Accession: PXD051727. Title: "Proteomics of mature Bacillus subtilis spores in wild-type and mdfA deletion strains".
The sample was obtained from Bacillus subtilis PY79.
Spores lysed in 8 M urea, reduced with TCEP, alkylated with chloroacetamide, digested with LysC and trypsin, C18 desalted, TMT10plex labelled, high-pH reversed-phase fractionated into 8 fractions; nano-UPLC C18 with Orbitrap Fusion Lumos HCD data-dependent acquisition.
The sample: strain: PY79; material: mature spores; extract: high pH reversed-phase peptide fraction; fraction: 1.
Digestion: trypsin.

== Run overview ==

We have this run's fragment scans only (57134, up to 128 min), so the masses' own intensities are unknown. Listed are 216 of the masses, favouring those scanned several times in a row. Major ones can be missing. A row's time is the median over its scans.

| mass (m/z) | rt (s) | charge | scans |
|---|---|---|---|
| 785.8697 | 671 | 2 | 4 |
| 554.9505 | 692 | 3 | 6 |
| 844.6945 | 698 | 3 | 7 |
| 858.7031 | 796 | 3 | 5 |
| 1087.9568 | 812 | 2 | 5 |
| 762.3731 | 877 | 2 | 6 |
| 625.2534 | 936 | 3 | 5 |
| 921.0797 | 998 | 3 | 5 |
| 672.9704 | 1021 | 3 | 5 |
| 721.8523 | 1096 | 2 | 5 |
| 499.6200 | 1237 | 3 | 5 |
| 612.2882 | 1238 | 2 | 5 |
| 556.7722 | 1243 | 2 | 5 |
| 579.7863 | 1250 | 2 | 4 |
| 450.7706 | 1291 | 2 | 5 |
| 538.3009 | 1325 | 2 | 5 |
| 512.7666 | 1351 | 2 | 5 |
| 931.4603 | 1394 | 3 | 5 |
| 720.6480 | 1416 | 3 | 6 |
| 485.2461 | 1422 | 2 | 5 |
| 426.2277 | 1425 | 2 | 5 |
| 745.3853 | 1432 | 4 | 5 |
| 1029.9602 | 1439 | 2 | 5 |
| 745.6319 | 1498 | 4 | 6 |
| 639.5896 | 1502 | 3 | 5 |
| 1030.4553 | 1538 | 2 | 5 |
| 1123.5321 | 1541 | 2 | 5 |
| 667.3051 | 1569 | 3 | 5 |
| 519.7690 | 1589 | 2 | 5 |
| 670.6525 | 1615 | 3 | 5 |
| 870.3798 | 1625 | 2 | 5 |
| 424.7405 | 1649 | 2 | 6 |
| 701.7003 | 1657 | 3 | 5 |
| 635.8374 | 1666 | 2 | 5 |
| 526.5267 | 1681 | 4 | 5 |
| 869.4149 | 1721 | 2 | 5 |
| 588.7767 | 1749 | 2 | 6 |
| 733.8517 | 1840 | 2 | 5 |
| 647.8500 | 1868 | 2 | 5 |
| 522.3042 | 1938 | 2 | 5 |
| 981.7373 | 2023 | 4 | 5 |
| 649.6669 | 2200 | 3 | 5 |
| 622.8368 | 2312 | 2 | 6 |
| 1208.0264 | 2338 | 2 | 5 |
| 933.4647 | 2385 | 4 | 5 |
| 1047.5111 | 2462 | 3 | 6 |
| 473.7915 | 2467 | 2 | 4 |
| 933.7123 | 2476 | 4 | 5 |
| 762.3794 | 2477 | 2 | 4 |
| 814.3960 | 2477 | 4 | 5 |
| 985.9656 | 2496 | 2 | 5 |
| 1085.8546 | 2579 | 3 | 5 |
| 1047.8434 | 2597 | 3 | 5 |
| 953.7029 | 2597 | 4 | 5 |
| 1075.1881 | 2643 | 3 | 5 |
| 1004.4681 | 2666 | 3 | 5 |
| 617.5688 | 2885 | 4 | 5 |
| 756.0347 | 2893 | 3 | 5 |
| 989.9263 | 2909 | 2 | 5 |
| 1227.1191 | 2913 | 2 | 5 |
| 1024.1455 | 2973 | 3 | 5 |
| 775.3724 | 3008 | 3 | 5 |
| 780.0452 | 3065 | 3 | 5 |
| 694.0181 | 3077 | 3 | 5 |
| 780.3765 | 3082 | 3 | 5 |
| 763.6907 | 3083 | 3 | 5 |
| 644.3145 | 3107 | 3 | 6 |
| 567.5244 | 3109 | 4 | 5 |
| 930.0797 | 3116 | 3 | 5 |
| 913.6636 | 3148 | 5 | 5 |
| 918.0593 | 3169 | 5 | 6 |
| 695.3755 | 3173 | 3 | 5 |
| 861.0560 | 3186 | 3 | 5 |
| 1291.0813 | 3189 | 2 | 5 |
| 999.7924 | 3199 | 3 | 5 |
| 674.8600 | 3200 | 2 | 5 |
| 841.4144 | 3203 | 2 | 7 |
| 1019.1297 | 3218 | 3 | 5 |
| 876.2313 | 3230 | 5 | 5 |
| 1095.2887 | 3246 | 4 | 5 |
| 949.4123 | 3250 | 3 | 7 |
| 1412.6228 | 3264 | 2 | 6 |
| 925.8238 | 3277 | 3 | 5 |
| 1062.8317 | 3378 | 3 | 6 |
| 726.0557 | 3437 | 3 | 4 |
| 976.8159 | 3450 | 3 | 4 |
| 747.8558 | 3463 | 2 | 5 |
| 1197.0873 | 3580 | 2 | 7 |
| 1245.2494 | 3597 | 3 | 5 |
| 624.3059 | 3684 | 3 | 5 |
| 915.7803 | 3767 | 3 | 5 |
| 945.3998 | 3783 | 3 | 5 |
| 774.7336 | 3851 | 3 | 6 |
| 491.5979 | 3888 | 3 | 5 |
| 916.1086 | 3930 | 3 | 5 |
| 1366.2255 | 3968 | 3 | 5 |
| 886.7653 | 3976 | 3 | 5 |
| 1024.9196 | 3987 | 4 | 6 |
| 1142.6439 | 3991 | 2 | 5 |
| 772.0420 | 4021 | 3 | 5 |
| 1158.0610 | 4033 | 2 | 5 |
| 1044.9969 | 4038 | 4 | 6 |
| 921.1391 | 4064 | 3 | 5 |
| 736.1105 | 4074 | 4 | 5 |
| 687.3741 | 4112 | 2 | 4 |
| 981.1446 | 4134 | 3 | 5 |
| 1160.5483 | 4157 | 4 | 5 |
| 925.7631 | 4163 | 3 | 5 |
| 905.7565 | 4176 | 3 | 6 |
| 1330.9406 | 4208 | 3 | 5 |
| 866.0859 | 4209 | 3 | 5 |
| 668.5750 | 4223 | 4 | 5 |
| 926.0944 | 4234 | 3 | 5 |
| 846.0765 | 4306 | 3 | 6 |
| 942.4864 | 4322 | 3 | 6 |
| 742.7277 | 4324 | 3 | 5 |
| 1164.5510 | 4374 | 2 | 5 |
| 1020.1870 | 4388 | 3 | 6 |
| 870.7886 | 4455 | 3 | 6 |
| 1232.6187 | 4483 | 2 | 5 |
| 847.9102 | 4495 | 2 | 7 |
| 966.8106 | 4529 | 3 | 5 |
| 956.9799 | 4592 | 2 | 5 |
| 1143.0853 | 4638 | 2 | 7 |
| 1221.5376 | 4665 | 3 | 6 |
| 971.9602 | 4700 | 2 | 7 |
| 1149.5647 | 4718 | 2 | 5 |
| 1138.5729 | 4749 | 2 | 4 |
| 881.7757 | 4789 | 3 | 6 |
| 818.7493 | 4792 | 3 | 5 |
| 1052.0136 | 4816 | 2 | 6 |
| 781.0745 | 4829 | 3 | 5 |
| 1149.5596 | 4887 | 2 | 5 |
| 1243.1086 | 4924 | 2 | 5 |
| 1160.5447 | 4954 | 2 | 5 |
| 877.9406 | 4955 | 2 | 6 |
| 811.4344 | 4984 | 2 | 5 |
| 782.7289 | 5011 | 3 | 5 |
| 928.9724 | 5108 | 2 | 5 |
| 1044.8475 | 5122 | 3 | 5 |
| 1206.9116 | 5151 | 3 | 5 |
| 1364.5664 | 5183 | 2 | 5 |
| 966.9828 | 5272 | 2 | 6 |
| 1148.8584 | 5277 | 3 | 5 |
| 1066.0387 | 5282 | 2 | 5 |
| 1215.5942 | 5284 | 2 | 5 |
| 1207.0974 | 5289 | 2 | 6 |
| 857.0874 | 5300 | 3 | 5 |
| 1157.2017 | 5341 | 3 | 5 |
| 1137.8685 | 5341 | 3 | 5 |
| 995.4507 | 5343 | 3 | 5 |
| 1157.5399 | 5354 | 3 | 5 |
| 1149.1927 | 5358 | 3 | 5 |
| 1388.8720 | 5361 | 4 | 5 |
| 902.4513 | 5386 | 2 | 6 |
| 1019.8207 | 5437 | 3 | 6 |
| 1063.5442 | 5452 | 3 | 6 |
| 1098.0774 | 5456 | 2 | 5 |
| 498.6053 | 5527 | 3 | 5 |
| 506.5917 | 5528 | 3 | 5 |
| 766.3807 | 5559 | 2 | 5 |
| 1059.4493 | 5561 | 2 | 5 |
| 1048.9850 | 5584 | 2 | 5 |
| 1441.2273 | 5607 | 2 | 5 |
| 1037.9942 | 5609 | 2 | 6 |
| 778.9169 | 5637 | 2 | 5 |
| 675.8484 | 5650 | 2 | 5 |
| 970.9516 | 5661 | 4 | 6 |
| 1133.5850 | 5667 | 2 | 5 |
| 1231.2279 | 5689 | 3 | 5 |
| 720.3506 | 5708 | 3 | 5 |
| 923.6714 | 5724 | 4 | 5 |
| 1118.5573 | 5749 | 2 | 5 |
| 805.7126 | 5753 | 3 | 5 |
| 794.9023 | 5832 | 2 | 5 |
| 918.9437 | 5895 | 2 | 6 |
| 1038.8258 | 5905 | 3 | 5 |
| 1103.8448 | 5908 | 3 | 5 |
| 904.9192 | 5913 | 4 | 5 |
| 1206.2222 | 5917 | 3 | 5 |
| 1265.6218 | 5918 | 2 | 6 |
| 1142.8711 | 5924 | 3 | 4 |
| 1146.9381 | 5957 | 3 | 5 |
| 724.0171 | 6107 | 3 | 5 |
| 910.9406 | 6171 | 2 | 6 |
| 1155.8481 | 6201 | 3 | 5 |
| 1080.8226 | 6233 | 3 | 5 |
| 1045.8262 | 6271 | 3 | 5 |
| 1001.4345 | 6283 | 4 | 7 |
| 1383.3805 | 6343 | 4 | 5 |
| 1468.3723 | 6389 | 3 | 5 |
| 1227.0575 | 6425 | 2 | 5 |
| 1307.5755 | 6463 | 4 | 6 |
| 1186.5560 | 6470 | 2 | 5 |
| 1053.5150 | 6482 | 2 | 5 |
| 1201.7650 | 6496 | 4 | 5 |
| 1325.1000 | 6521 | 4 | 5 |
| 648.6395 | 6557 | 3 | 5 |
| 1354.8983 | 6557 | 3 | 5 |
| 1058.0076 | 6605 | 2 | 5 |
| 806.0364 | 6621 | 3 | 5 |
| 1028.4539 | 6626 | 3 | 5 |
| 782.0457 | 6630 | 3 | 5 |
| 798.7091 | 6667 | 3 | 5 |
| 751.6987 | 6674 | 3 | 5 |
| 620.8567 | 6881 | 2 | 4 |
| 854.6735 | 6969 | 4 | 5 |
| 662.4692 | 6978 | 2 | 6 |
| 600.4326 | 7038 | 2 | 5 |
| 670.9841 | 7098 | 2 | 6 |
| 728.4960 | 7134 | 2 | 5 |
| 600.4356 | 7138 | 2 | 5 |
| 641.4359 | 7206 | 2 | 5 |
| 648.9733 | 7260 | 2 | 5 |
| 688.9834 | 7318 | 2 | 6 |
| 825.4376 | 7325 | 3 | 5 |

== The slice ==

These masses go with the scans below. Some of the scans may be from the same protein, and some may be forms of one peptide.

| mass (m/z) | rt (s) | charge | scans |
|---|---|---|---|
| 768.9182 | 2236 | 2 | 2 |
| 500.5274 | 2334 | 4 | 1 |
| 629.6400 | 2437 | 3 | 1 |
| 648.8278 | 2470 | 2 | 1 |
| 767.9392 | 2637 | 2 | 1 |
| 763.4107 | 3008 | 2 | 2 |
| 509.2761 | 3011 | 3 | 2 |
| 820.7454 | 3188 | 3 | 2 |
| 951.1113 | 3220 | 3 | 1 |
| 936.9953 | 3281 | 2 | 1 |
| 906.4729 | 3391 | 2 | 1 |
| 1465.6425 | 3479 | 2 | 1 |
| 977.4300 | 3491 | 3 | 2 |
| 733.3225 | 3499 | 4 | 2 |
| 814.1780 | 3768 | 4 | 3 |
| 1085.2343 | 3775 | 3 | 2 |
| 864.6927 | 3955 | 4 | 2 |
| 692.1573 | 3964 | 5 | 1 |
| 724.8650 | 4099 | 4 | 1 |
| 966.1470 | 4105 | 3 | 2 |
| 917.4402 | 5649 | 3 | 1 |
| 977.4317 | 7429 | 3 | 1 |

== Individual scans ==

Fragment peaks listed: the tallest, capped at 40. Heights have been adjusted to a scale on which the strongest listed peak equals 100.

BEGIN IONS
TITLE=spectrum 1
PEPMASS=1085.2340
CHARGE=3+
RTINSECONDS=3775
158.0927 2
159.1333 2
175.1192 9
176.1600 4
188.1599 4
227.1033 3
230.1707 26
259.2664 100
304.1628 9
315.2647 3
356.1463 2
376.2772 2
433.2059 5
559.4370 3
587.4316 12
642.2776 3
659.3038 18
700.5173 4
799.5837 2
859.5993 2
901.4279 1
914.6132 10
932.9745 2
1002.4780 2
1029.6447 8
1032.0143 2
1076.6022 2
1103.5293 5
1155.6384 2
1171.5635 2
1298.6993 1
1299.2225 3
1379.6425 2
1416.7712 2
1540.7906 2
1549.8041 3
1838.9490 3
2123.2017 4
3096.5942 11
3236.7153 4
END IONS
Peak identities: 175.1192 [y(1) +R], 304.1628 [y(2) +E], 433.2059 [y(3) +E], 659.3038 [y(5) +PE], 901.4279 [y(7) +LE], 1002.4780 [y(8) +T], 1103.5293 [y(9) +T], 1379.6425 [y(11) +FE], 587.4316 [b(1) +[TMT6plex]-K[TMT6plex]], 700.5173 [b(2) +I], 799.5837 [b(3) +V], 914.6132 [b(4) +D], 1029.6447 [b(5) +D], 1416.7712 [b(8) +EEE], 158.0927 [y(1)-NH3], 642.2776 [y(5)-NH3], 559.4370 [a(1)], 356.1463 [internal EPE], 230.1707 [tag ion]
Best match: [TMT6plex]-K[TMT6plex]IVDDEEETK[TMT6plex]FETTLEPEEER
Posterior probability: 99%

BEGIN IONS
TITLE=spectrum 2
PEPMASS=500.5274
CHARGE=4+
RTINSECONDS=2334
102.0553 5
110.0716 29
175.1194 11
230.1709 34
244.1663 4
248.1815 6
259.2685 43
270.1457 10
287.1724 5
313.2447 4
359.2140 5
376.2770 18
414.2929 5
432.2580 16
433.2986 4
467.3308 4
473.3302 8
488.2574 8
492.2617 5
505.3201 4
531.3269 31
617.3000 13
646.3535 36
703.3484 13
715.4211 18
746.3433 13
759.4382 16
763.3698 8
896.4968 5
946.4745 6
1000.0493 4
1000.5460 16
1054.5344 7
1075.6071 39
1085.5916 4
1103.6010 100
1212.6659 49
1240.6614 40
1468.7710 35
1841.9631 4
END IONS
Peak identities: 175.1194 [y(1) +R], 432.2580 [y(4) +GSI], 531.3269 [y(5) +V], 646.3535 [y(6) +D], 759.4382 [y(7) +L], 896.4968 [y(8) +H], 359.2140 [b(1) +[TMT6plex]-E], 488.2574 [b(2) +E], 617.3000 [b(3) +E], 746.3433 [b(4) +E], 1103.6010 [b(5) +K[TMT6plex]], 1240.6614 [b(6) +H], 1468.7710 [b(8) +LD], 1085.5916 [b(5)-H2O], 1075.6071 [a(5)], 1212.6659 [a(6)], 1000.0493 [prec^2], 102.0553 [immonium E], 110.0716 [immonium H], 230.1709 [tag ion]
Best match: [TMT6plex]-EEEEK[TMT6plex]HLDVGSIR
Posterior probability: 99%

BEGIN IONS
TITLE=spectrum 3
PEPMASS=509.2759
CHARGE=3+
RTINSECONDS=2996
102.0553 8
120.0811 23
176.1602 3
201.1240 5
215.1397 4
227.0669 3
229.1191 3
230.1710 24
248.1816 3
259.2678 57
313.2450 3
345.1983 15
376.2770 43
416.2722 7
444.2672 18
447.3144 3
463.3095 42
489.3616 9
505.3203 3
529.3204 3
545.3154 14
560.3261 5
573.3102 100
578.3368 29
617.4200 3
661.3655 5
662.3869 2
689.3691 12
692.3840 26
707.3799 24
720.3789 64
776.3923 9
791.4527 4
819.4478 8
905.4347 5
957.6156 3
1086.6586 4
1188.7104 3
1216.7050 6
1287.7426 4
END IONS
Peak identities: 376.2770 [y(1) +K[TMT6plex]], 463.3095 [y(2) +S], 578.3368 [y(3) +D], 707.3799 [y(4) +E], 345.1983 [b(1) +[TMT6plex]-D], 444.2672 [b(2) +V], 573.3102 [b(3) +E], 720.3789 [b(4) +F], 819.4478 [b(5) +V], 560.3261 [y(3)-H2O], 689.3691 [y(4)-H2O], 416.2722 [a(2)], 545.3154 [a(3)], 692.3840 [a(4)], 791.4527 [a(5)], 201.1240 [internal VE-CO], 229.1191 [internal VE], 102.0553 [immonium E], 120.0811 [immonium F], 230.1710 [tag ion]
Best match: [TMT6plex]-DVEFVEDSK[TMT6plex]
Posterior probability: 99%

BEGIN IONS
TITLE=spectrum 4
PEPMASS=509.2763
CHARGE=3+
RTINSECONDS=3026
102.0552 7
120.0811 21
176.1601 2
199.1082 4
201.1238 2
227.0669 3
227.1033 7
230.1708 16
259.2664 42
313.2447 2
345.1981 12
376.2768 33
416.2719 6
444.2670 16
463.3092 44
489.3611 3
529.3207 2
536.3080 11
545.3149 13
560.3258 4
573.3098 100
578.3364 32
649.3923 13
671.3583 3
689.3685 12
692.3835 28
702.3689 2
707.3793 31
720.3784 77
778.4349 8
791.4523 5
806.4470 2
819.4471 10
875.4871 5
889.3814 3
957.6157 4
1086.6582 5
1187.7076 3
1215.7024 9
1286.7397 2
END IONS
The same precursor as scan 3. The peaks in common include that scan's b(2), b(3), b(4), b(5), y(1), y(2), y(3) and y(4).
Peak identities: 376.2768 [y(1) +K[TMT6plex]], 463.3092 [y(2) +S], 578.3364 [y(3) +D], 707.3793 [y(4) +E], 806.4470 [y(5) +V], 345.1981 [b(1) +[TMT6plex]-D], 444.2670 [b(2) +V], 573.3098 [b(3) +E], 720.3784 [b(4) +F], 819.4471 [b(5) +V], 560.3258 [y(3)-H2O], 689.3685 [y(4)-H2O], 702.3689 [b(4)-H2O], 416.2719 [a(2)], 545.3149 [a(3)], 692.3835 [a(4)], 791.4523 [a(5)], 102.0552 [immonium E], 120.0811 [immonium F], 230.1708 [tag ion]
Best match: [TMT6plex]-DVEFVEDSK[TMT6plex]
Posterior probability: 99%

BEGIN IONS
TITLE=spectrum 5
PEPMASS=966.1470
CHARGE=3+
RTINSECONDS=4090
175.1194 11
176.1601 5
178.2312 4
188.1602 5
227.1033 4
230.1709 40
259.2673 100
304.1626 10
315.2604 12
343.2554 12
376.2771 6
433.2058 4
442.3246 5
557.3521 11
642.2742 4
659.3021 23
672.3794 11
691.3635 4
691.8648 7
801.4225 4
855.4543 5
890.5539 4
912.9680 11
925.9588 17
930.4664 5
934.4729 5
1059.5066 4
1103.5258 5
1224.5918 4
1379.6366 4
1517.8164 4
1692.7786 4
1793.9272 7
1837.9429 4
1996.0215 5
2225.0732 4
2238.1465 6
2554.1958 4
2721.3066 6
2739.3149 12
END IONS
Relative to scan 1, the neutral mass is about 357.26 Da lighter. Shared peaks include that scan's y(1), y(2), y(3), y(5), y(9) and y(11). Moved by the same mass: that scan's b(2) to 343.2554 (b(1) here), b(3) to 442.3246 (b(2) here), b(4) to 557.3521 (b(3) here), b(5) to 672.3794 (b(4) here), b(8) to 1059.5066 (b(7) here).
Peak identities: 175.1194 [y(1) +R], 304.1626 [y(2) +E], 433.2058 [y(3) +E], 659.3021 [y(5) +PE], 1103.5258 [y(9)], 1379.6366 [y(11) +FE], 1837.9429 [y(13) +TK[TMT6plex]], 2225.0732 [y(16) +EEE], 2554.1958 [y(19) +VDD], 343.2554 [b(1) +[TMT6plex]-I], 442.3246 [b(2) +V], 557.3521 [b(3) +D], 672.3794 [b(4) +D], 801.4225 [b(5) +E], 930.4664 [b(6) +E], 1059.5066 [b(7) +E], 1517.8164 [b(9) +TK[TMT6plex]], 1793.9272 [b(11) +FE], 1996.0215 [b(13) +TT], 2238.1465 [b(15) +LE], 642.2742 [y(5)-NH3], 315.2604 [a(1)], 230.1709 [tag ion]
Best match: [TMT6plex]-IVDDEEETK[TMT6plex]FETTLEPEEER
Posterior probability: 99%

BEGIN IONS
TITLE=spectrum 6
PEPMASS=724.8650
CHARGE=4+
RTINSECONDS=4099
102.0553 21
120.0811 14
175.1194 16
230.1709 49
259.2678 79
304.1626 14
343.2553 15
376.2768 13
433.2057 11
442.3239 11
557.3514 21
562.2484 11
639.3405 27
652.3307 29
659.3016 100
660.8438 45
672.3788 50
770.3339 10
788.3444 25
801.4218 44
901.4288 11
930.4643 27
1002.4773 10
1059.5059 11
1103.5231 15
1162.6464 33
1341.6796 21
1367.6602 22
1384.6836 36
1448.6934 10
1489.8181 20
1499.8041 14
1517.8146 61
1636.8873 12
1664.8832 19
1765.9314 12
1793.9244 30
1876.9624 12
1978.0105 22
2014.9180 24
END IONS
Same neutral mass as scan 5, in a different charge state and at about the same time. Shared peaks include that scan's b(7), b(9), b(11), y(1), y(2), y(3), y(5) and y(9).
Peak identities: 175.1194 [y(1) +R], 304.1626 [y(2) +E], 433.2057 [y(3) +E], 562.2484 [y(4) +E], 659.3016 [y(5) +P], 788.3444 [y(6) +E], 901.4288 [y(7) +L], 1002.4773 [y(8) +T], 1103.5231 [y(9) +T], 343.2553 [b(1) +[TMT6plex]-I], 442.3239 [b(2) +V], 557.3514 [b(3) +D], 672.3788 [b(4) +D], 801.4218 [b(5) +E], 930.4643 [b(6) +E], 1059.5059 [b(7) +E], 1517.8146 [b(9) +TK[TMT6plex]], 1664.8832 [b(10) +F], 1793.9244 [b(11) +E], 770.3339 [y(6)-H2O], 1499.8041 [b(9)-H2O], 1876.9624 [b(12)-H2O], 1978.0105 [b(13)-H2O], 1489.8181 [a(9)], 1636.8873 [a(10)], 1765.9314 [a(11)], 102.0553 [immonium E], 120.0811 [immonium F], 230.1709 [tag ion]
Best match: [TMT6plex]-IVDDEEETK[TMT6plex]FETTLEPEEER
Posterior probability: 99%

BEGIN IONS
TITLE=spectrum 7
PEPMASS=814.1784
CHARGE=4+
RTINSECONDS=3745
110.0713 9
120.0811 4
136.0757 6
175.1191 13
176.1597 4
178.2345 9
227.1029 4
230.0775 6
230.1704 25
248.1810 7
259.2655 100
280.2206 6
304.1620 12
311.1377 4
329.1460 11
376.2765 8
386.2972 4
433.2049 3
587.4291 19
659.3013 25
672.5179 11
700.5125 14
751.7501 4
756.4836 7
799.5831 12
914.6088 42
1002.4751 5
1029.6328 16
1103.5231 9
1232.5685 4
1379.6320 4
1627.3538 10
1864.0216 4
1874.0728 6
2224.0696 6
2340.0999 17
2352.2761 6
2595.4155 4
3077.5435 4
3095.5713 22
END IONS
The same neutral mass as scan 1, in a different charge state and at about the same time. Recurring here: scan 1's b(5), y(1), y(2), y(3), y(5), y(8), y(9) and y(11).
Peak identities: 175.1191 [y(1) +R], 304.1620 [y(2) +E], 433.2049 [y(3) +E], 659.3013 [y(5) +PE], 1002.4751 [y(8) +TLE], 1103.5231 [y(9) +T], 1232.5685 [y(10) +E], 1379.6320 [y(11) +F], 2340.0999 [y(17)], 587.4291 [b(1) +[TMT6plex]-K[TMT6plex]], 700.5125 [b(2) +I], 799.5831 [b(3) +V], 914.6088 [b(4) +D], 1029.6328 [b(5) +D], 2595.4155 [b(16)], 672.5179 [a(2)], 1627.3538 [prec^2], 227.1029 [internal EP], 120.0811 [immonium F], 230.1704 [tag ion]
Best match: [TMT6plex]-K[TMT6plex]IVDDEEETK[TMT6plex]FETTLEPEEER
Posterior probability: 99%

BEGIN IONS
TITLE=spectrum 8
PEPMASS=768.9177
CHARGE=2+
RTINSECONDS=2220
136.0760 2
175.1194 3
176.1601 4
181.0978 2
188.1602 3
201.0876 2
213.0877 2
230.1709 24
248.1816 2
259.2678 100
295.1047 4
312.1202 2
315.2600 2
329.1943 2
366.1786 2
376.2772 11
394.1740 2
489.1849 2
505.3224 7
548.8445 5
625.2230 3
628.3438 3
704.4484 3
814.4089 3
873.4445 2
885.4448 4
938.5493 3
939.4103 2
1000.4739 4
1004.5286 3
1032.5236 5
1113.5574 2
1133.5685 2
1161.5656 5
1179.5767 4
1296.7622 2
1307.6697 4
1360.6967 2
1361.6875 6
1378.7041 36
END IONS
Peak identities: nothing assigned
Best match: unassigned

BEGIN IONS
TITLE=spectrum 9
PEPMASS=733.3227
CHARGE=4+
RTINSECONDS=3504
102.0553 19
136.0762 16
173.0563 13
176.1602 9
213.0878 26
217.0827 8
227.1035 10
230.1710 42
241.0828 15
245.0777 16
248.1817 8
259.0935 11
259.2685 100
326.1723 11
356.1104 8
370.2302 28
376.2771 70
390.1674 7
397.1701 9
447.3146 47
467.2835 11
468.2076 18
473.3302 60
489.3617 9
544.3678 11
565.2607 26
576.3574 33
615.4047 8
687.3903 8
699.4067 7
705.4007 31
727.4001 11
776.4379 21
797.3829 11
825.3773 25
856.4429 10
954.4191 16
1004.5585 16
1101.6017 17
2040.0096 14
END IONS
Peak identities: 376.2771 [y(1) +K[TMT6plex]], 447.3146 [y(2) +A], 576.3574 [y(3) +E], 705.4007 [y(4) +E], 776.4379 [y(5) +A], 1004.5585 [y(7) +DL], 1101.6017 [y(8) +P], 397.1701 [b(1) +[TMT6plex]-S[Phospho]], 468.2076 [b(2) +A], 565.2607 [b(3) +P], 825.3773 [b(5) +PY], 954.4191 [b(6) +E], 687.3903 [y(4)-H2O], 370.2302 [b(2)-H3PO4], 467.2835 [b(3)-H3PO4], 727.4001 [b(5)-H3PO4], 856.4429 [b(6)-H3PO4], 797.3829 [a(5)], 213.0878 [internal PD], 217.0827 [internal ED-CO], 227.1035 [internal EP], 241.0828 [internal EE-H2O], 245.0777 [internal ED], 259.0935 [internal EE], 326.1723 [internal PDL], 390.1674 [internal PYE], 102.0553 [immonium E], 136.0762 [immonium Y], 230.1710 [tag ion]
Best match: [TMT6plex]-S[Phospho]APPYEEEDEDEEPDLAEEAK[TMT6plex]
Posterior probability: 99%

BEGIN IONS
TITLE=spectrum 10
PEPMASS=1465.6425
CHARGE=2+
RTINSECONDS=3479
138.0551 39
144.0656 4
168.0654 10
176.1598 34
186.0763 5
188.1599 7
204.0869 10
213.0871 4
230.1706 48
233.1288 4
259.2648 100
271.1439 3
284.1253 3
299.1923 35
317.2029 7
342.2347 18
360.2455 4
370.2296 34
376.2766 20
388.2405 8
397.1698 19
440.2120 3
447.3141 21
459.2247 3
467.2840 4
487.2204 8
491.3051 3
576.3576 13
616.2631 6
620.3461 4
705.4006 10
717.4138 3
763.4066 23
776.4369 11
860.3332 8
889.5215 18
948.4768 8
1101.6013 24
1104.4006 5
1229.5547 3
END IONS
The same neutral mass as scan 9, in a different charge state and at about the same time. Shared peaks include that scan's b(1), y(1), y(2), y(3), y(4), y(5) and y(8).
Peak identities: 376.2766 [y(1) +K[TMT6plex]], 447.3141 [y(2) +A], 576.3576 [y(3) +E], 705.4006 [y(4) +E], 776.4369 [y(5) +A], 889.5215 [y(6) +L], 1101.6013 [y(8) +PD], 397.1698 [b(1) +[TMT6plex]-S[Phospho]], 370.2296 [b(2)-H3PO4], 467.2840 [b(3)-H3PO4], 1229.5547 [b(9)-H3PO4], 440.2120 [a(2)], 487.2204 [internal PPYE], 616.2631 [internal PPYEE], 230.1706 [tag ion]
Best match: [TMT6plex]-S[Phospho]APPYEEEDEDEEPDLAEEAK[TMT6plex]
Posterior probability: 99%

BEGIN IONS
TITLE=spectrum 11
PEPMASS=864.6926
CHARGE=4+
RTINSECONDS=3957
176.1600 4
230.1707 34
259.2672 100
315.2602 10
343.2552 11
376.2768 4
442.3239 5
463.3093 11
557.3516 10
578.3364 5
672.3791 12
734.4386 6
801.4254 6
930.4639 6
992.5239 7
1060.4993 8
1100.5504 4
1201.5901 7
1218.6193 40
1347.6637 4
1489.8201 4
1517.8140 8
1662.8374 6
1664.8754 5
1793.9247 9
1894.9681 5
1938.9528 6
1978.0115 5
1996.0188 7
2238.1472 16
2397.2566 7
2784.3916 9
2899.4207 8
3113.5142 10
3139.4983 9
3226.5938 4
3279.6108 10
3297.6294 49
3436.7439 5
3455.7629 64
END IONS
Against scan 6, this peptide measures about 559.31 Da heavier. Shared peaks include that scan's b(2), b(3), b(4), b(5), b(6), b(9), b(10) and b(11). Moved by the same mass: that scan's y(1) to 734.4386 (y(4) here), y(3) to 992.5239 (y(6) here), y(5) to 1218.6193 (y(8) here), y(6) to 1347.6637 (y(9) here), y(9) to 1662.8374 (y(12) here).
Peak identities: 376.2768 [y(1) +K[TMT6plex]], 463.3093 [y(2) +S], 578.3364 [y(3) +D], 734.4386 [y(4) +R], 992.5239 [y(6) +EE], 1218.6193 [y(8) +PE], 1347.6637 [y(9) +E], 1662.8374 [y(12) +TTL], 1938.9528 [y(14) +FE], 2397.2566 [y(16) +TK[TMT6plex]], 2784.3916 [y(19) +EEE], 2899.4207 [y(20) +D], 3113.5142 [y(22) +VD], 343.2552 [b(1) +[TMT6plex]-I], 442.3239 [b(2) +V], 557.3516 [b(3) +D], 672.3791 [b(4) +D], 801.4254 [b(5) +E], 930.4639 [b(6) +E], 1517.8140 [b(9) +ETK[TMT6plex]], 1664.8754 [b(10) +F], 1793.9247 [b(11) +E], 1894.9681 [b(12) +T], 1996.0188 [b(13) +T], 2238.1472 [b(15) +LE], 1201.5901 [y(8)-NH3], 1978.0115 [b(13)-H2O], 315.2602 [a(1)], 1489.8201 [a(9)], 3455.7629 [prec], 230.1707 [tag ion]
Best match: [TMT6plex]-IVDDEEETK[TMT6plex]FETTLEPEEERDSK[TMT6plex]
Posterior probability: 99%

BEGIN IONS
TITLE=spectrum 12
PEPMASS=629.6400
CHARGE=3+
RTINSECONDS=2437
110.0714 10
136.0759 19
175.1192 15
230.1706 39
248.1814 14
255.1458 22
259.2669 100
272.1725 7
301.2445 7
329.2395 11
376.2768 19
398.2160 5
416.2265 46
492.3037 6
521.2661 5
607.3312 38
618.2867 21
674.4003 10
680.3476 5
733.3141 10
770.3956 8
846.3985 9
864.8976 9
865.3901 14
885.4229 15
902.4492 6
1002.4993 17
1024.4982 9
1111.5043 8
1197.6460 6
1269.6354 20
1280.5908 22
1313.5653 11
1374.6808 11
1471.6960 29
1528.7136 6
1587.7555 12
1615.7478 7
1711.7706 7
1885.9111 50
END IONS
Peak identities: 175.1192 [y(1) +R], 272.1725 [y(2) +P], 416.2265 [y(4) +GS], 618.2867 [y(6) +SN[Deamidated]], 733.3141 [y(7) +D], 846.3985 [y(8) +L], 1002.4993 [y(9) +R], 1280.5908 [y(11) +YD], 329.2395 [b(1) +[TMT6plex]-V], 492.3037 [b(2) +Y], 607.3312 [b(3) +D], 770.3956 [b(4) +Y], 885.4229 [b(5) +D], 521.2661 [b(6)^2 +R], 1269.6354 [b(8) +LD], 1471.6960 [b(10) +SN[Deamidated]], 1528.7136 [b(11) +G], 1615.7478 [b(12) +S], 255.1458 [y(2)-NH3], 398.2160 [y(4)-H2O], 1024.4982 [b(6)-NH3], 301.2445 [a(1)], 1587.7555 [a(12)], 136.0759 [immonium Y], 230.1706 [tag ion]
Best match: [TMT6plex]-VYDYDRLDSN[Deamidated]GSPR
Posterior probability: 99%

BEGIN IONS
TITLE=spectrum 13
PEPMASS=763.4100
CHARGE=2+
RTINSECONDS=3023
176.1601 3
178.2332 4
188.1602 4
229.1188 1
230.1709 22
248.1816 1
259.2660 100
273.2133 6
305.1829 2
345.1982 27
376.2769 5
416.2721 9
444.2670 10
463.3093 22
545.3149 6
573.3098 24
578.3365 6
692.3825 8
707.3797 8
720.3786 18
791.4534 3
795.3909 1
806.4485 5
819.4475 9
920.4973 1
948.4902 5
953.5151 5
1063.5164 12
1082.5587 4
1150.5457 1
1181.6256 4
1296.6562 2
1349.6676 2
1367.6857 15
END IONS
The same neutral mass as scan 3, in a different charge state and at about the same time. Recurring here: scan 3's b(2), b(3), b(4), b(5), y(1), y(2), y(3) and y(4).
Peak identities: 376.2769 [y(1) +K[TMT6plex]], 463.3093 [y(2) +S], 578.3365 [y(3) +D], 707.3797 [y(4) +E], 806.4485 [y(5) +V], 953.5151 [y(6) +F], 1082.5587 [y(7) +E], 1181.6256 [y(8) +V], 345.1982 [b(1) +[TMT6plex]-D], 444.2670 [b(2) +V], 573.3098 [b(3) +E], 720.3786 [b(4) +F], 819.4475 [b(5) +V], 948.4902 [b(6) +E], 1063.5164 [b(7) +D], 1150.5457 [b(8) +S], 416.2721 [a(2)], 545.3149 [a(3)], 692.3825 [a(4)], 791.4534 [a(5)], 920.4973 [a(6)], 229.1188 [internal VE], 230.1709 [tag ion]
Best match: [TMT6plex]-DVEFVEDSK[TMT6plex]
Posterior probability: 99%

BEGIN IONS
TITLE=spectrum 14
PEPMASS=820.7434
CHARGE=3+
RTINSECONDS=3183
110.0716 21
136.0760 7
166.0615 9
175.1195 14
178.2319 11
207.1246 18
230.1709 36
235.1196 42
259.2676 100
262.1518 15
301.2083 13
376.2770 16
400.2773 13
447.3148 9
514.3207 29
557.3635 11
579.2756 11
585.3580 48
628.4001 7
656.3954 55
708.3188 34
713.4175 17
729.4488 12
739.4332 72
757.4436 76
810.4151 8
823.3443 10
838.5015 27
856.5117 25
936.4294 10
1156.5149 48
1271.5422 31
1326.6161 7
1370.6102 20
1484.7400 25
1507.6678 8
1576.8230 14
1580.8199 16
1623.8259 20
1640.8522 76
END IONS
Peak identities: 175.1195 [y(1) +R], 262.1518 [y(2) +S], 579.2756 [y(5) +STE], 708.3188 [y(6) +E], 823.3443 [y(7) +D], 936.4294 [y(8) +I], 1156.5149 [y(10) +GY], 1271.5422 [y(11) +D], 1370.6102 [y(12) +V], 1507.6678 [y(13) +H], 301.2083 [b(1) +[TMT6plex]-A], 400.2773 [b(2) +V], 514.3207 [b(3) +N], 585.3580 [b(4) +A], 656.3954 [b(5) +A], 757.4436 [b(6) +T], 856.5117 [b(7) +V], 739.4332 [b(6)-H2O], 838.5015 [b(7)-H2O], 557.3635 [a(4)], 628.4001 [a(5)], 729.4488 [a(6)], 207.1246 [internal PH-CO], 235.1196 [internal PH], 110.0716 [immonium H], 136.0760 [immonium Y], 230.1709 [tag ion]
Best match: [TMT6plex]-AVNAATVPHVDGYIDESTESR
Posterior probability: 99%

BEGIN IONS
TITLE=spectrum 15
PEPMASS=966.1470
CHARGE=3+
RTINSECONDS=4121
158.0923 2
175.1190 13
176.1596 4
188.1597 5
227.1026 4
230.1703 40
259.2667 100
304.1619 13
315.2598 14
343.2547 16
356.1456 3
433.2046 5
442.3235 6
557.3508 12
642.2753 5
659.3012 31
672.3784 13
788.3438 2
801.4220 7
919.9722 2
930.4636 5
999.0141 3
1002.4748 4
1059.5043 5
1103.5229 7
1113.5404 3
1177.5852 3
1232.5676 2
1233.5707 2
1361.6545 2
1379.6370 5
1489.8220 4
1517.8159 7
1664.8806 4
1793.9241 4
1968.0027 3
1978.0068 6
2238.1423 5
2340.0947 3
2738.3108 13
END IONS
Same precursor as scan 5. The peaks in common include that scan's b(11), b(15), y(1), y(2), y(3), y(5), y(9) and y(11).
Peak identities: 175.1190 [y(1) +R], 304.1619 [y(2) +E], 433.2046 [y(3) +E], 659.3012 [y(5) +PE], 788.3438 [y(6) +E], 1002.4748 [y(8) +TL], 1103.5229 [y(9) +T], 1232.5676 [y(10) +E], 1379.6370 [y(11) +F], 2340.0947 [y(17)], 343.2547 [b(1) +[TMT6plex]-I], 442.3235 [b(2) +V], 557.3508 [b(3) +D], 672.3784 [b(4) +D], 801.4220 [b(5) +E], 930.4636 [b(6) +E], 1059.5043 [b(7) +E], 1517.8159 [b(9) +TK[TMT6plex]], 1664.8806 [b(10) +F], 1793.9241 [b(11) +E], 2238.1423 [b(15)], 158.0923 [y(1)-NH3], 642.2753 [y(5)-NH3], 1978.0068 [b(13)-H2O], 315.2598 [a(1)], 1489.8220 [a(9)], 227.1026 [internal EP], 356.1456 [internal EPE], 230.1703 [tag ion], 1233.5707 [y(10) iso1]
Best match: [TMT6plex]-IVDDEEETK[TMT6plex]FETTLEPEEER
Posterior probability: 99%

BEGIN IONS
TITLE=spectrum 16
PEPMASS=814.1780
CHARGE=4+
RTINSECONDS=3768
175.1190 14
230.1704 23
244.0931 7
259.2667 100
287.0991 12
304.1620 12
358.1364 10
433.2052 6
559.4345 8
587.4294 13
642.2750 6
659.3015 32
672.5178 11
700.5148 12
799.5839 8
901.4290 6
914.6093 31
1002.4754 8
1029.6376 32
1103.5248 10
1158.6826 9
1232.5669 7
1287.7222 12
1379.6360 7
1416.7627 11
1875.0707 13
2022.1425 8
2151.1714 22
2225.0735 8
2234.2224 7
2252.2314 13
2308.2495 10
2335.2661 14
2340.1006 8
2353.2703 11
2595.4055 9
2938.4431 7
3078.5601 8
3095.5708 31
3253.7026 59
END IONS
The same precursor as scan 7 and at about the same time. Shared peaks include that scan's y(2), y(3), y(5), y(8), y(9), y(10), y(11) and y(17).
Peak identities: 175.1190 [y(1) +R], 304.1620 [y(2) +E], 433.2052 [y(3) +E], 659.3015 [y(5) +PE], 901.4290 [y(7) +LE], 1002.4754 [y(8) +T], 1103.5248 [y(9) +T], 1232.5669 [y(10) +E], 1379.6360 [y(11) +F], 2225.0735 [y(16)], 2340.1006 [y(17) +D], 587.4294 [b(1) +[TMT6plex]-K[TMT6plex]], 700.5148 [b(2) +I], 799.5839 [b(3) +V], 914.6093 [b(4) +D], 1029.6376 [b(5) +D], 1158.6826 [b(6) +E], 1287.7222 [b(7) +E], 1416.7627 [b(8) +E], 1875.0707 [b(10) +TK[TMT6plex]], 2022.1425 [b(11) +F], 2151.1714 [b(12) +E], 2252.2314 [b(13) +T], 2353.2703 [b(14) +T], 2595.4055 [b(16) +LE], 642.2750 [y(5)-NH3], 2234.2224 [b(13)-H2O], 2335.2661 [b(14)-H2O], 559.4345 [a(1)], 672.5178 [a(2)], 3253.7026 [prec], 230.1704 [tag ion]
Best match: [TMT6plex]-K[TMT6plex]IVDDEEETK[TMT6plex]FETTLEPEEER
Posterior probability: 99%

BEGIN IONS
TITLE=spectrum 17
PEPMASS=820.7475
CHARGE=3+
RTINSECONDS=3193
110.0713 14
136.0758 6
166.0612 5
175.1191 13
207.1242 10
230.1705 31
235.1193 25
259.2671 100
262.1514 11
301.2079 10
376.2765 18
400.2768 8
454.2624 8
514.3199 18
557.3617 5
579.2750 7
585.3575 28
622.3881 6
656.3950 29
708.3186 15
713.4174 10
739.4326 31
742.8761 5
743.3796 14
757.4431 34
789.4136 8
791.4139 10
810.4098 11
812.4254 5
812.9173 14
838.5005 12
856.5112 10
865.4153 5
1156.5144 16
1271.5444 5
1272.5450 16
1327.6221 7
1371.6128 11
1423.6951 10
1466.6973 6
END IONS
Same precursor as scan 14 and at about the same time. Recurring here: scan 14's b(6), b(7), y(1), y(2), y(5), y(6), y(10) and y(11).
Peak identities: 175.1191 [y(1) +R], 262.1514 [y(2) +S], 579.2750 [y(5) +STE], 708.3186 [y(6) +E], 1156.5144 [y(10)], 1271.5444 [y(11) +D], 301.2079 [b(1) +[TMT6plex]-A], 400.2768 [b(2) +V], 514.3199 [b(3) +N], 585.3575 [b(4) +A], 656.3950 [b(5) +A], 757.4431 [b(6) +T], 856.5112 [b(7) +V], 739.4326 [b(6)-H2O], 838.5005 [b(7)-H2O], 557.3617 [a(4)], 207.1242 [internal PH-CO], 235.1193 [internal PH], 110.0713 [immonium H], 136.0758 [immonium Y], 230.1705 [tag ion]
Best match: [TMT6plex]-AVNAATVPHVDGYIDESTESR
Posterior probability: 99%

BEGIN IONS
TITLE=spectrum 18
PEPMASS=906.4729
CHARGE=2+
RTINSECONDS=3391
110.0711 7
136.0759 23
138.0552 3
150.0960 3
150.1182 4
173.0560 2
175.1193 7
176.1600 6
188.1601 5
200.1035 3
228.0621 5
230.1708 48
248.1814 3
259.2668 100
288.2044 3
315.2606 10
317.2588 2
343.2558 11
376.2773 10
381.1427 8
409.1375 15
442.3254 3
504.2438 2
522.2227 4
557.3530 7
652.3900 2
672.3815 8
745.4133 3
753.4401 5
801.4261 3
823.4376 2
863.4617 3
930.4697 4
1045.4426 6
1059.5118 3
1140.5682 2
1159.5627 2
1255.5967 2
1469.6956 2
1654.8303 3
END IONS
Compared with scan 5, the neutral mass is about 1084.49 Da lighter. Shared peaks include that scan's b(1), b(2), b(3), b(4), b(5), b(6) and b(7). Shifted by that mass: that scan's y(13) to 753.4401 (y(4) here), y(16) to 1140.5682 (y(7) here), y(19) to 1469.6956 (y(10) here).
Peak identities: 652.3900 [y(3) +K[TMT6plex]FE], 753.4401 [y(4) +T], 1140.5682 [y(7) +EEE], 1255.5967 [y(8) +D], 1469.6956 [y(10) +VD], 343.2558 [b(1) +[TMT6plex]-I], 442.3254 [b(2) +V], 557.3530 [b(3) +D], 672.3815 [b(4) +D], 801.4261 [b(5) +E], 930.4697 [b(6) +E], 1059.5118 [b(7) +E], 315.2606 [a(1)], 230.1708 [tag ion]
Best match: [TMT6plex]-IVDDEEETK[TMT6plex]FE
Posterior probability: 99%

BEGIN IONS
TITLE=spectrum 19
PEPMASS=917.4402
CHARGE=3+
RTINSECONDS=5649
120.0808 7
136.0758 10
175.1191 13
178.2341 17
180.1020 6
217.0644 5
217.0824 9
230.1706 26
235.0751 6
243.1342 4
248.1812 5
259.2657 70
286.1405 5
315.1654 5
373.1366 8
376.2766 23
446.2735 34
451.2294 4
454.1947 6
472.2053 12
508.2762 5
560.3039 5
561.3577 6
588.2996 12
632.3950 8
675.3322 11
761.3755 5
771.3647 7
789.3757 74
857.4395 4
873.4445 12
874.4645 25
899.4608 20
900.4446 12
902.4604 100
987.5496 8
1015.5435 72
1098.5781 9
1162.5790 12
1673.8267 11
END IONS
Peak identities: nothing assigned
Best match: no confident match

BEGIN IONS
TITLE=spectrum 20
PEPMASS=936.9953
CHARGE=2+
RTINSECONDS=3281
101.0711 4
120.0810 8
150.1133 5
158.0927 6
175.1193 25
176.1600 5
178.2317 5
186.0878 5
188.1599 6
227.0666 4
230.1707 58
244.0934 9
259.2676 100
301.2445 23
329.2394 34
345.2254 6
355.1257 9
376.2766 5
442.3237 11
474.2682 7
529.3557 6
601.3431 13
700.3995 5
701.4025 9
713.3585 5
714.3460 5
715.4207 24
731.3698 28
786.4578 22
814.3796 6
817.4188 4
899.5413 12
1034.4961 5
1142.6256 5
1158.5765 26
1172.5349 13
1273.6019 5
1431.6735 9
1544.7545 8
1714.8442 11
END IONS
Peak identities: 175.1193 [y(1) +R], 345.2254 [y(3) +VA], 474.2682 [y(4) +E], 731.3698 [y(6) +QE], 1158.5765 [y(10)], 1273.6019 [y(11) +D], 1431.6735 [y(13) +SA], 1544.7545 [y(14) +I], 329.2394 [b(1) +[TMT6plex]-V], 442.3237 [b(2) +I], 529.3557 [b(3) +S], 715.4207 [b(5) +AD], 786.4578 [b(6) +A], 899.5413 [b(7) +L], 1142.6256 [b(9) +QD], 158.0927 [y(1)-NH3], 713.3585 [y(6)-H2O], 714.3460 [y(6)-NH3], 301.2445 [a(1)], 244.0934 [internal QD], 101.0711 [immonium Q], 230.1707 [tag ion]
Best match: [TMT6plex]-VISADALQDQEEVAR
Posterior probability: 99%

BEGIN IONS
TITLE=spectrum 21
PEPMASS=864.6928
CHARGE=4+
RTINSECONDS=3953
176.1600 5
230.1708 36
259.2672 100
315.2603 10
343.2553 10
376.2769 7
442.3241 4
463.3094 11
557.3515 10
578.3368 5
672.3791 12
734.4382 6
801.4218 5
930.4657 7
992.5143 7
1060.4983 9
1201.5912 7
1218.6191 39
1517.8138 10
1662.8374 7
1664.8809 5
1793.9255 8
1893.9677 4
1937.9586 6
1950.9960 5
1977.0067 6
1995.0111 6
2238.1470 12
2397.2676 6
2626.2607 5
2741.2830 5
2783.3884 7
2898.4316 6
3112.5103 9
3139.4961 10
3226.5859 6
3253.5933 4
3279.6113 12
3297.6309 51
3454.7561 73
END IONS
Same precursor as scan 11 and at about the same time. Recurring here: scan 11's b(15), y(1), y(2), y(3), y(4), y(8), y(12) and y(16).
Peak identities: 376.2769 [y(1) +K[TMT6plex]], 463.3094 [y(2) +S], 578.3368 [y(3) +D], 734.4382 [y(4) +R], 1218.6191 [y(8)], 1662.8374 [y(12)], 2397.2676 [y(16)], 343.2553 [b(1) +[TMT6plex]-I], 442.3241 [b(2) +V], 557.3515 [b(3) +D], 672.3791 [b(4) +D], 801.4218 [b(5) +E], 930.4657 [b(6) +E], 1517.8138 [b(9) +ETK[TMT6plex]], 1664.8809 [b(10) +F], 1793.9255 [b(11) +E], 2238.1470 [b(15)], 1201.5912 [y(8)-NH3], 315.2603 [a(1)], 230.1708 [tag ion]
Best match: [TMT6plex]-IVDDEEETK[TMT6plex]FETTLEPEEERDSK[TMT6plex]
Posterior probability: 99%

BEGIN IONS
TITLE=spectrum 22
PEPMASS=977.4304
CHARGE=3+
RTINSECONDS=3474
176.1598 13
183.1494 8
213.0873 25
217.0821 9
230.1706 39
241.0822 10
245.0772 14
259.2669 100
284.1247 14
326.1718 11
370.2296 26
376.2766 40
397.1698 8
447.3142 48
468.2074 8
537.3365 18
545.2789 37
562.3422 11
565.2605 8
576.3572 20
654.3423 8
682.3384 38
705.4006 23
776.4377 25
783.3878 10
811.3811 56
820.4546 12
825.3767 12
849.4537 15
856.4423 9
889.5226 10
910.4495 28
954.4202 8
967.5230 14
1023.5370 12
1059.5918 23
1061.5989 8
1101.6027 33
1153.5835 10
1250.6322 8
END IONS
The same neutral mass as scan 10, in a different charge state and at about the same time. Shared peaks include that scan's b(1), y(1), y(2), y(3), y(4), y(5), y(6) and y(8).
Peak identities: 376.2766 [y(1) +K[TMT6plex]], 447.3142 [y(2) +A], 576.3572 [y(3) +E], 705.4006 [y(4) +E], 776.4377 [y(5) +A], 889.5226 [y(6) +L], 1101.6027 [y(8) +PD], 397.1698 [b(1) +[TMT6plex]-S[Phospho]], 468.2074 [b(2) +A], 565.2605 [b(3) +P], 825.3767 [b(5) +PY], 954.4202 [b(6) +E], 370.2296 [b(2)-H3PO4], 856.4423 [b(6)-H3PO4], 326.1718 [internal PDL], 230.1706 [tag ion]
Best match: [TMT6plex]-S[Phospho]APPYEEEDEDEEPDLAEEAK[TMT6plex]
Posterior probability: 99%

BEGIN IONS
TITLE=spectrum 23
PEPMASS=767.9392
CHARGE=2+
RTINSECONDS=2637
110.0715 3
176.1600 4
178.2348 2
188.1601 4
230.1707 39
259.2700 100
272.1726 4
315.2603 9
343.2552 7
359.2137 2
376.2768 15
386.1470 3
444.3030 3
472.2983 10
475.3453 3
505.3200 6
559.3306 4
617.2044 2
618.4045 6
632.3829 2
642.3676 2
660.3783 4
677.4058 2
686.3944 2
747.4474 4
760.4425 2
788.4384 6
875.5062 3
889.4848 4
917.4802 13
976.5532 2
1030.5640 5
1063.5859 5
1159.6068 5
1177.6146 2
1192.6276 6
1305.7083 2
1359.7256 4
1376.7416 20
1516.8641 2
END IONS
Peak identities: 376.2768 [y(1) +K[TMT6plex]], 505.3200 [y(2) +E], 618.4045 [y(3) +L], 747.4474 [y(4) +E], 875.5062 [y(5) +Q], 976.5532 [y(6) +T], 1063.5859 [y(7) +S], 1192.6276 [y(8) +E], 343.2552 [b(1) +[TMT6plex]-I], 472.2983 [b(2) +E], 559.3306 [b(3) +S], 660.3783 [b(4) +T], 788.4384 [b(5) +Q], 917.4802 [b(6) +E], 1030.5640 [b(7) +L], 1159.6068 [b(8) +E], 642.3676 [b(4)-H2O], 315.2603 [a(1)], 444.3030 [a(2)], 632.3829 [a(4)], 760.4425 [a(5)], 889.4848 [a(6)], 230.1707 [tag ion]
Best match: [TMT6plex]-IESTQELEK[TMT6plex]
Posterior probability: 99%

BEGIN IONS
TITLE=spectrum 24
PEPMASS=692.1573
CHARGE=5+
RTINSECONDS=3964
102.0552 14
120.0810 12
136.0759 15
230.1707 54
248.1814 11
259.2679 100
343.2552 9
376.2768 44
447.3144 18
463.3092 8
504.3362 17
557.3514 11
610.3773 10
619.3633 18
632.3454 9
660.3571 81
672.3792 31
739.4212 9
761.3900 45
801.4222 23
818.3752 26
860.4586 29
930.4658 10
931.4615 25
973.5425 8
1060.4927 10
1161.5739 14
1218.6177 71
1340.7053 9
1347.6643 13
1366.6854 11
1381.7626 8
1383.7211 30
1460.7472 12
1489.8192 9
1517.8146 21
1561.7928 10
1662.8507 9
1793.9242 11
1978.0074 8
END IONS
Peak identities: 376.2768 [y(1) +K[TMT6plex]], 463.3092 [y(2) +S], 1218.6177 [y(8)], 1347.6643 [y(9) +E], 1460.7472 [y(10) +L], 1561.7928 [y(11) +T], 1662.8507 [y(12) +T], 343.2552 [b(1) +[TMT6plex]-I], 557.3514 [b(3) +VD], 672.3792 [b(4) +D], 801.4222 [b(5) +E], 930.4658 [b(6) +E], 1517.8146 [b(9) +ETK[TMT6plex]], 1793.9242 [b(11) +FE], 1978.0074 [b(13)-H2O], 1489.8192 [a(9)], 102.0552 [immonium E], 120.0810 [immonium F], 230.1707 [tag ion], 931.4615 [b(6) iso1]
Best match: [TMT6plex]-IVDDEEETK[TMT6plex]FETTLEPEEERDSK[TMT6plex] at M+1
Posterior probability: 99%

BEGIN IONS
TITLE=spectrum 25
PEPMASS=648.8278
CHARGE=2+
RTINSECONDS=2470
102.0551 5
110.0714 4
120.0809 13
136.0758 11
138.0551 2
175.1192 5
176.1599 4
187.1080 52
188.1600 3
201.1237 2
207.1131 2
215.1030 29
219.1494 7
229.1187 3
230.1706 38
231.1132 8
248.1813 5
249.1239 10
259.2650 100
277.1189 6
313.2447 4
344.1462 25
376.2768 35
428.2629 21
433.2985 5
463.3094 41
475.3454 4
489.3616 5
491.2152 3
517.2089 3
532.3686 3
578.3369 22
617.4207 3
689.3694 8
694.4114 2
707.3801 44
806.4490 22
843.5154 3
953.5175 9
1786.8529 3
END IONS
Compared with scan 13, this peptide measures about 229.16 Da lighter. Recurring here: that scan's y(1), y(2), y(3), y(4), y(5) and y(6). Moved by the same mass: scan 13's b(2) to 215.1030, b(3) to 344.1462, b(4) to 491.2152.
Peak identities: 376.2768 [y(1) +K[TMT6plex]], 463.3094 [y(2) +S], 578.3369 [y(3) +D], 707.3801 [y(4) +E], 806.4490 [y(5) +V], 953.5175 [y(6) +F], 215.1030 [b(2) +DV], 344.1462 [b(3) +E], 491.2152 [b(4) +F], 689.3694 [y(4)-H2O], 187.1080 [a(2)], 201.1237 [internal VE-CO], 229.1187 [internal VE], 249.1239 [internal EF-CO], 277.1189 [internal EF], 102.0551 [immonium E], 120.0809 [immonium F], 230.1706 [tag ion]
Best match: DVEFVEDSK[TMT6plex]
Posterior probability: 99%

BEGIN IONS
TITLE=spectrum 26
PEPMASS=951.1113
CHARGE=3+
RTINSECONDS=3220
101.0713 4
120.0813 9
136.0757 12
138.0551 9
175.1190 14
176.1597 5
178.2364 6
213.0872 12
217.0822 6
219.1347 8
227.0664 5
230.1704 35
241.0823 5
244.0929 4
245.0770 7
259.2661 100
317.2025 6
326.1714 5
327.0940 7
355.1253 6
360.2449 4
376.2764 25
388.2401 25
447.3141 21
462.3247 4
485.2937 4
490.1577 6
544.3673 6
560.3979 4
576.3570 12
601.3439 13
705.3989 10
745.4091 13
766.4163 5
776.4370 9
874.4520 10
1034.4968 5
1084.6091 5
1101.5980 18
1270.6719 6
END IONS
Peak identities: 376.2764 [y(1) +K[TMT6plex]], 447.3141 [y(2) +A], 576.3570 [y(3) +E], 705.3989 [y(4) +E], 776.4370 [y(5) +A], 1101.5980 [y(8) +PDL], 317.2025 [b(1) +[TMT6plex]-S], 388.2401 [b(2) +A], 485.2937 [b(3) +P], 745.4091 [b(5) +PY], 874.4520 [b(6) +E], 360.2449 [a(2)], 326.1714 [internal PDL], 136.0757 [immonium Y], 230.1704 [tag ion]
Best match: [TMT6plex]-SAPPYEEEDEDEEPDLAEEAK[TMT6plex] at M+1
Posterior probability: 99%

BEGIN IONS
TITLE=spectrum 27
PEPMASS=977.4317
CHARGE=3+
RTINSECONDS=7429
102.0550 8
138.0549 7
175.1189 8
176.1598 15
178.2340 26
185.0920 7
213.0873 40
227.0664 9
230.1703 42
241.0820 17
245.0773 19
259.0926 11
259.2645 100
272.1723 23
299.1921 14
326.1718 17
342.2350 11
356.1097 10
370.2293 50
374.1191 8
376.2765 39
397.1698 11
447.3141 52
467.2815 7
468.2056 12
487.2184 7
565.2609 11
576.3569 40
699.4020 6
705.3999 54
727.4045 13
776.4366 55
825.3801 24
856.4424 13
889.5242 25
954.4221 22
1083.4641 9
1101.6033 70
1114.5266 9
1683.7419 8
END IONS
Same neutral mass as scan 10, at another charge, but 66 min later. Recurring here: scan 10's b(1), y(1), y(2), y(3), y(4), y(5), y(6) and y(8).
Peak identities: 376.2765 [y(1) +K[TMT6plex]], 447.3141 [y(2) +A], 576.3569 [y(3) +E], 705.3999 [y(4) +E], 776.4366 [y(5) +A], 889.5242 [y(6) +L], 1101.6033 [y(8) +PD], 397.1698 [b(1) +[TMT6plex]-S[Phospho]], 468.2056 [b(2) +A], 565.2609 [b(3) +P], 825.3801 [b(5) +PY], 954.4221 [b(6) +E], 1083.4641 [b(7) +E], 370.2293 [b(2)-H3PO4], 467.2815 [b(3)-H3PO4], 727.4045 [b(5)-H3PO4], 856.4424 [b(6)-H3PO4], 1114.5266 [b(8)-H3PO4], 185.0920 [internal PD-CO], 213.0873 [internal PD], 227.0664 [internal ED-H2O], 241.0820 [internal EE-H2O], 245.0773 [internal ED], 259.0926 [internal EE], 326.1718 [internal PDL], 356.1097 [internal EED-H2O], 374.1191 [internal EED], 487.2184 [internal PPYE], 102.0550 [immonium E], 230.1703 [tag ion]
Best match: [TMT6plex]-S[Phospho]APPYEEEDEDEEPDLAEEAK[TMT6plex]
Posterior probability: 99%

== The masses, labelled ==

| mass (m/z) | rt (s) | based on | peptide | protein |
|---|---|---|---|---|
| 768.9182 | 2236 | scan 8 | unknown | - |
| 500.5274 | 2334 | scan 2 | [TMT6plex]-EEEEK[TMT6plex]HLDVGSIR | ytxO |
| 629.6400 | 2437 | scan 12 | [TMT6plex]-VYDYDRLDSN[Deamidated]GSPR | yvyI |
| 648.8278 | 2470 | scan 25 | DVEFVEDSK[TMT6plex] | rpsH |
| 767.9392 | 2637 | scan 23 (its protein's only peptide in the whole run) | [TMT6plex]-IESTQELEK[TMT6plex] | ytpP (rests on one peptide) |
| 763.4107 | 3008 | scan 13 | [TMT6plex]-DVEFVEDSK[TMT6plex] | rpsH |
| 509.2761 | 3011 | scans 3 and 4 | [TMT6plex]-DVEFVEDSK[TMT6plex] | rpsH |
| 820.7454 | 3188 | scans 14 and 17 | [TMT6plex]-AVNAATVPHVDGYIDESTESR | yvyI |
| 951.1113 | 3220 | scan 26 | [TMT6plex]-SAPPYEEEDEDEEPDLAEEAK[TMT6plex] at M+1 | ytxO |
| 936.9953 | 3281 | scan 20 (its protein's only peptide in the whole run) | [TMT6plex]-VISADALQDQEEVAR | mgtE (rests on one peptide) |
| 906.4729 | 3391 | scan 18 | [TMT6plex]-IVDDEEETK[TMT6plex]FE | ytxO |
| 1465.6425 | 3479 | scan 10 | [TMT6plex]-S[Phospho]APPYEEEDEDEEPDLAEEAK[TMT6plex] | ytxO |
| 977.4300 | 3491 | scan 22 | [TMT6plex]-S[Phospho]APPYEEEDEDEEPDLAEEAK[TMT6plex] | ytxO |
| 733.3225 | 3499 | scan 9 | [TMT6plex]-S[Phospho]APPYEEEDEDEEPDLAEEAK[TMT6plex] | ytxO |
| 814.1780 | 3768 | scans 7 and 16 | [TMT6plex]-K[TMT6plex]IVDDEEETK[TMT6plex]FETTLEPEEER | ytxO |
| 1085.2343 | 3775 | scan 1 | [TMT6plex]-K[TMT6plex]IVDDEEETK[TMT6plex]FETTLEPEEER | ytxO |
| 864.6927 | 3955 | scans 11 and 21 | [TMT6plex]-IVDDEEETK[TMT6plex]FETTLEPEEERDSK[TMT6plex] | ytxO |
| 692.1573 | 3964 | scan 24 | [TMT6plex]-IVDDEEETK[TMT6plex]FETTLEPEEERDSK[TMT6plex] at M+1 | ytxO |
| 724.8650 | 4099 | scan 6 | [TMT6plex]-IVDDEEETK[TMT6plex]FETTLEPEEER | ytxO |
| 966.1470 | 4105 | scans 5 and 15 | [TMT6plex]-IVDDEEETK[TMT6plex]FETTLEPEEER | ytxO |
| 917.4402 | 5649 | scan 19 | unknown | - |
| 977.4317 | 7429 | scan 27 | [TMT6plex]-S[Phospho]APPYEEEDEDEEPDLAEEAK[TMT6plex] | ytxO |

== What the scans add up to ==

- Scans 1, 2, 5, 6, 7, 9, 10, 11, 15, 16, 18, 21, 22, 24, 26 and 27: 6 peptides of Uncharacterized protein YtxO (ytxO, P46916). These scans cover residues 39-51, 74-97 and 99-119 of its 143 residues.
- Scans 12, 14 and 17: 2 peptides of Putative mannose-6-phosphate isomerase YvyI (yvyI, P39841). These scans cover residues 194-207 and 214-234 of its 316 residues.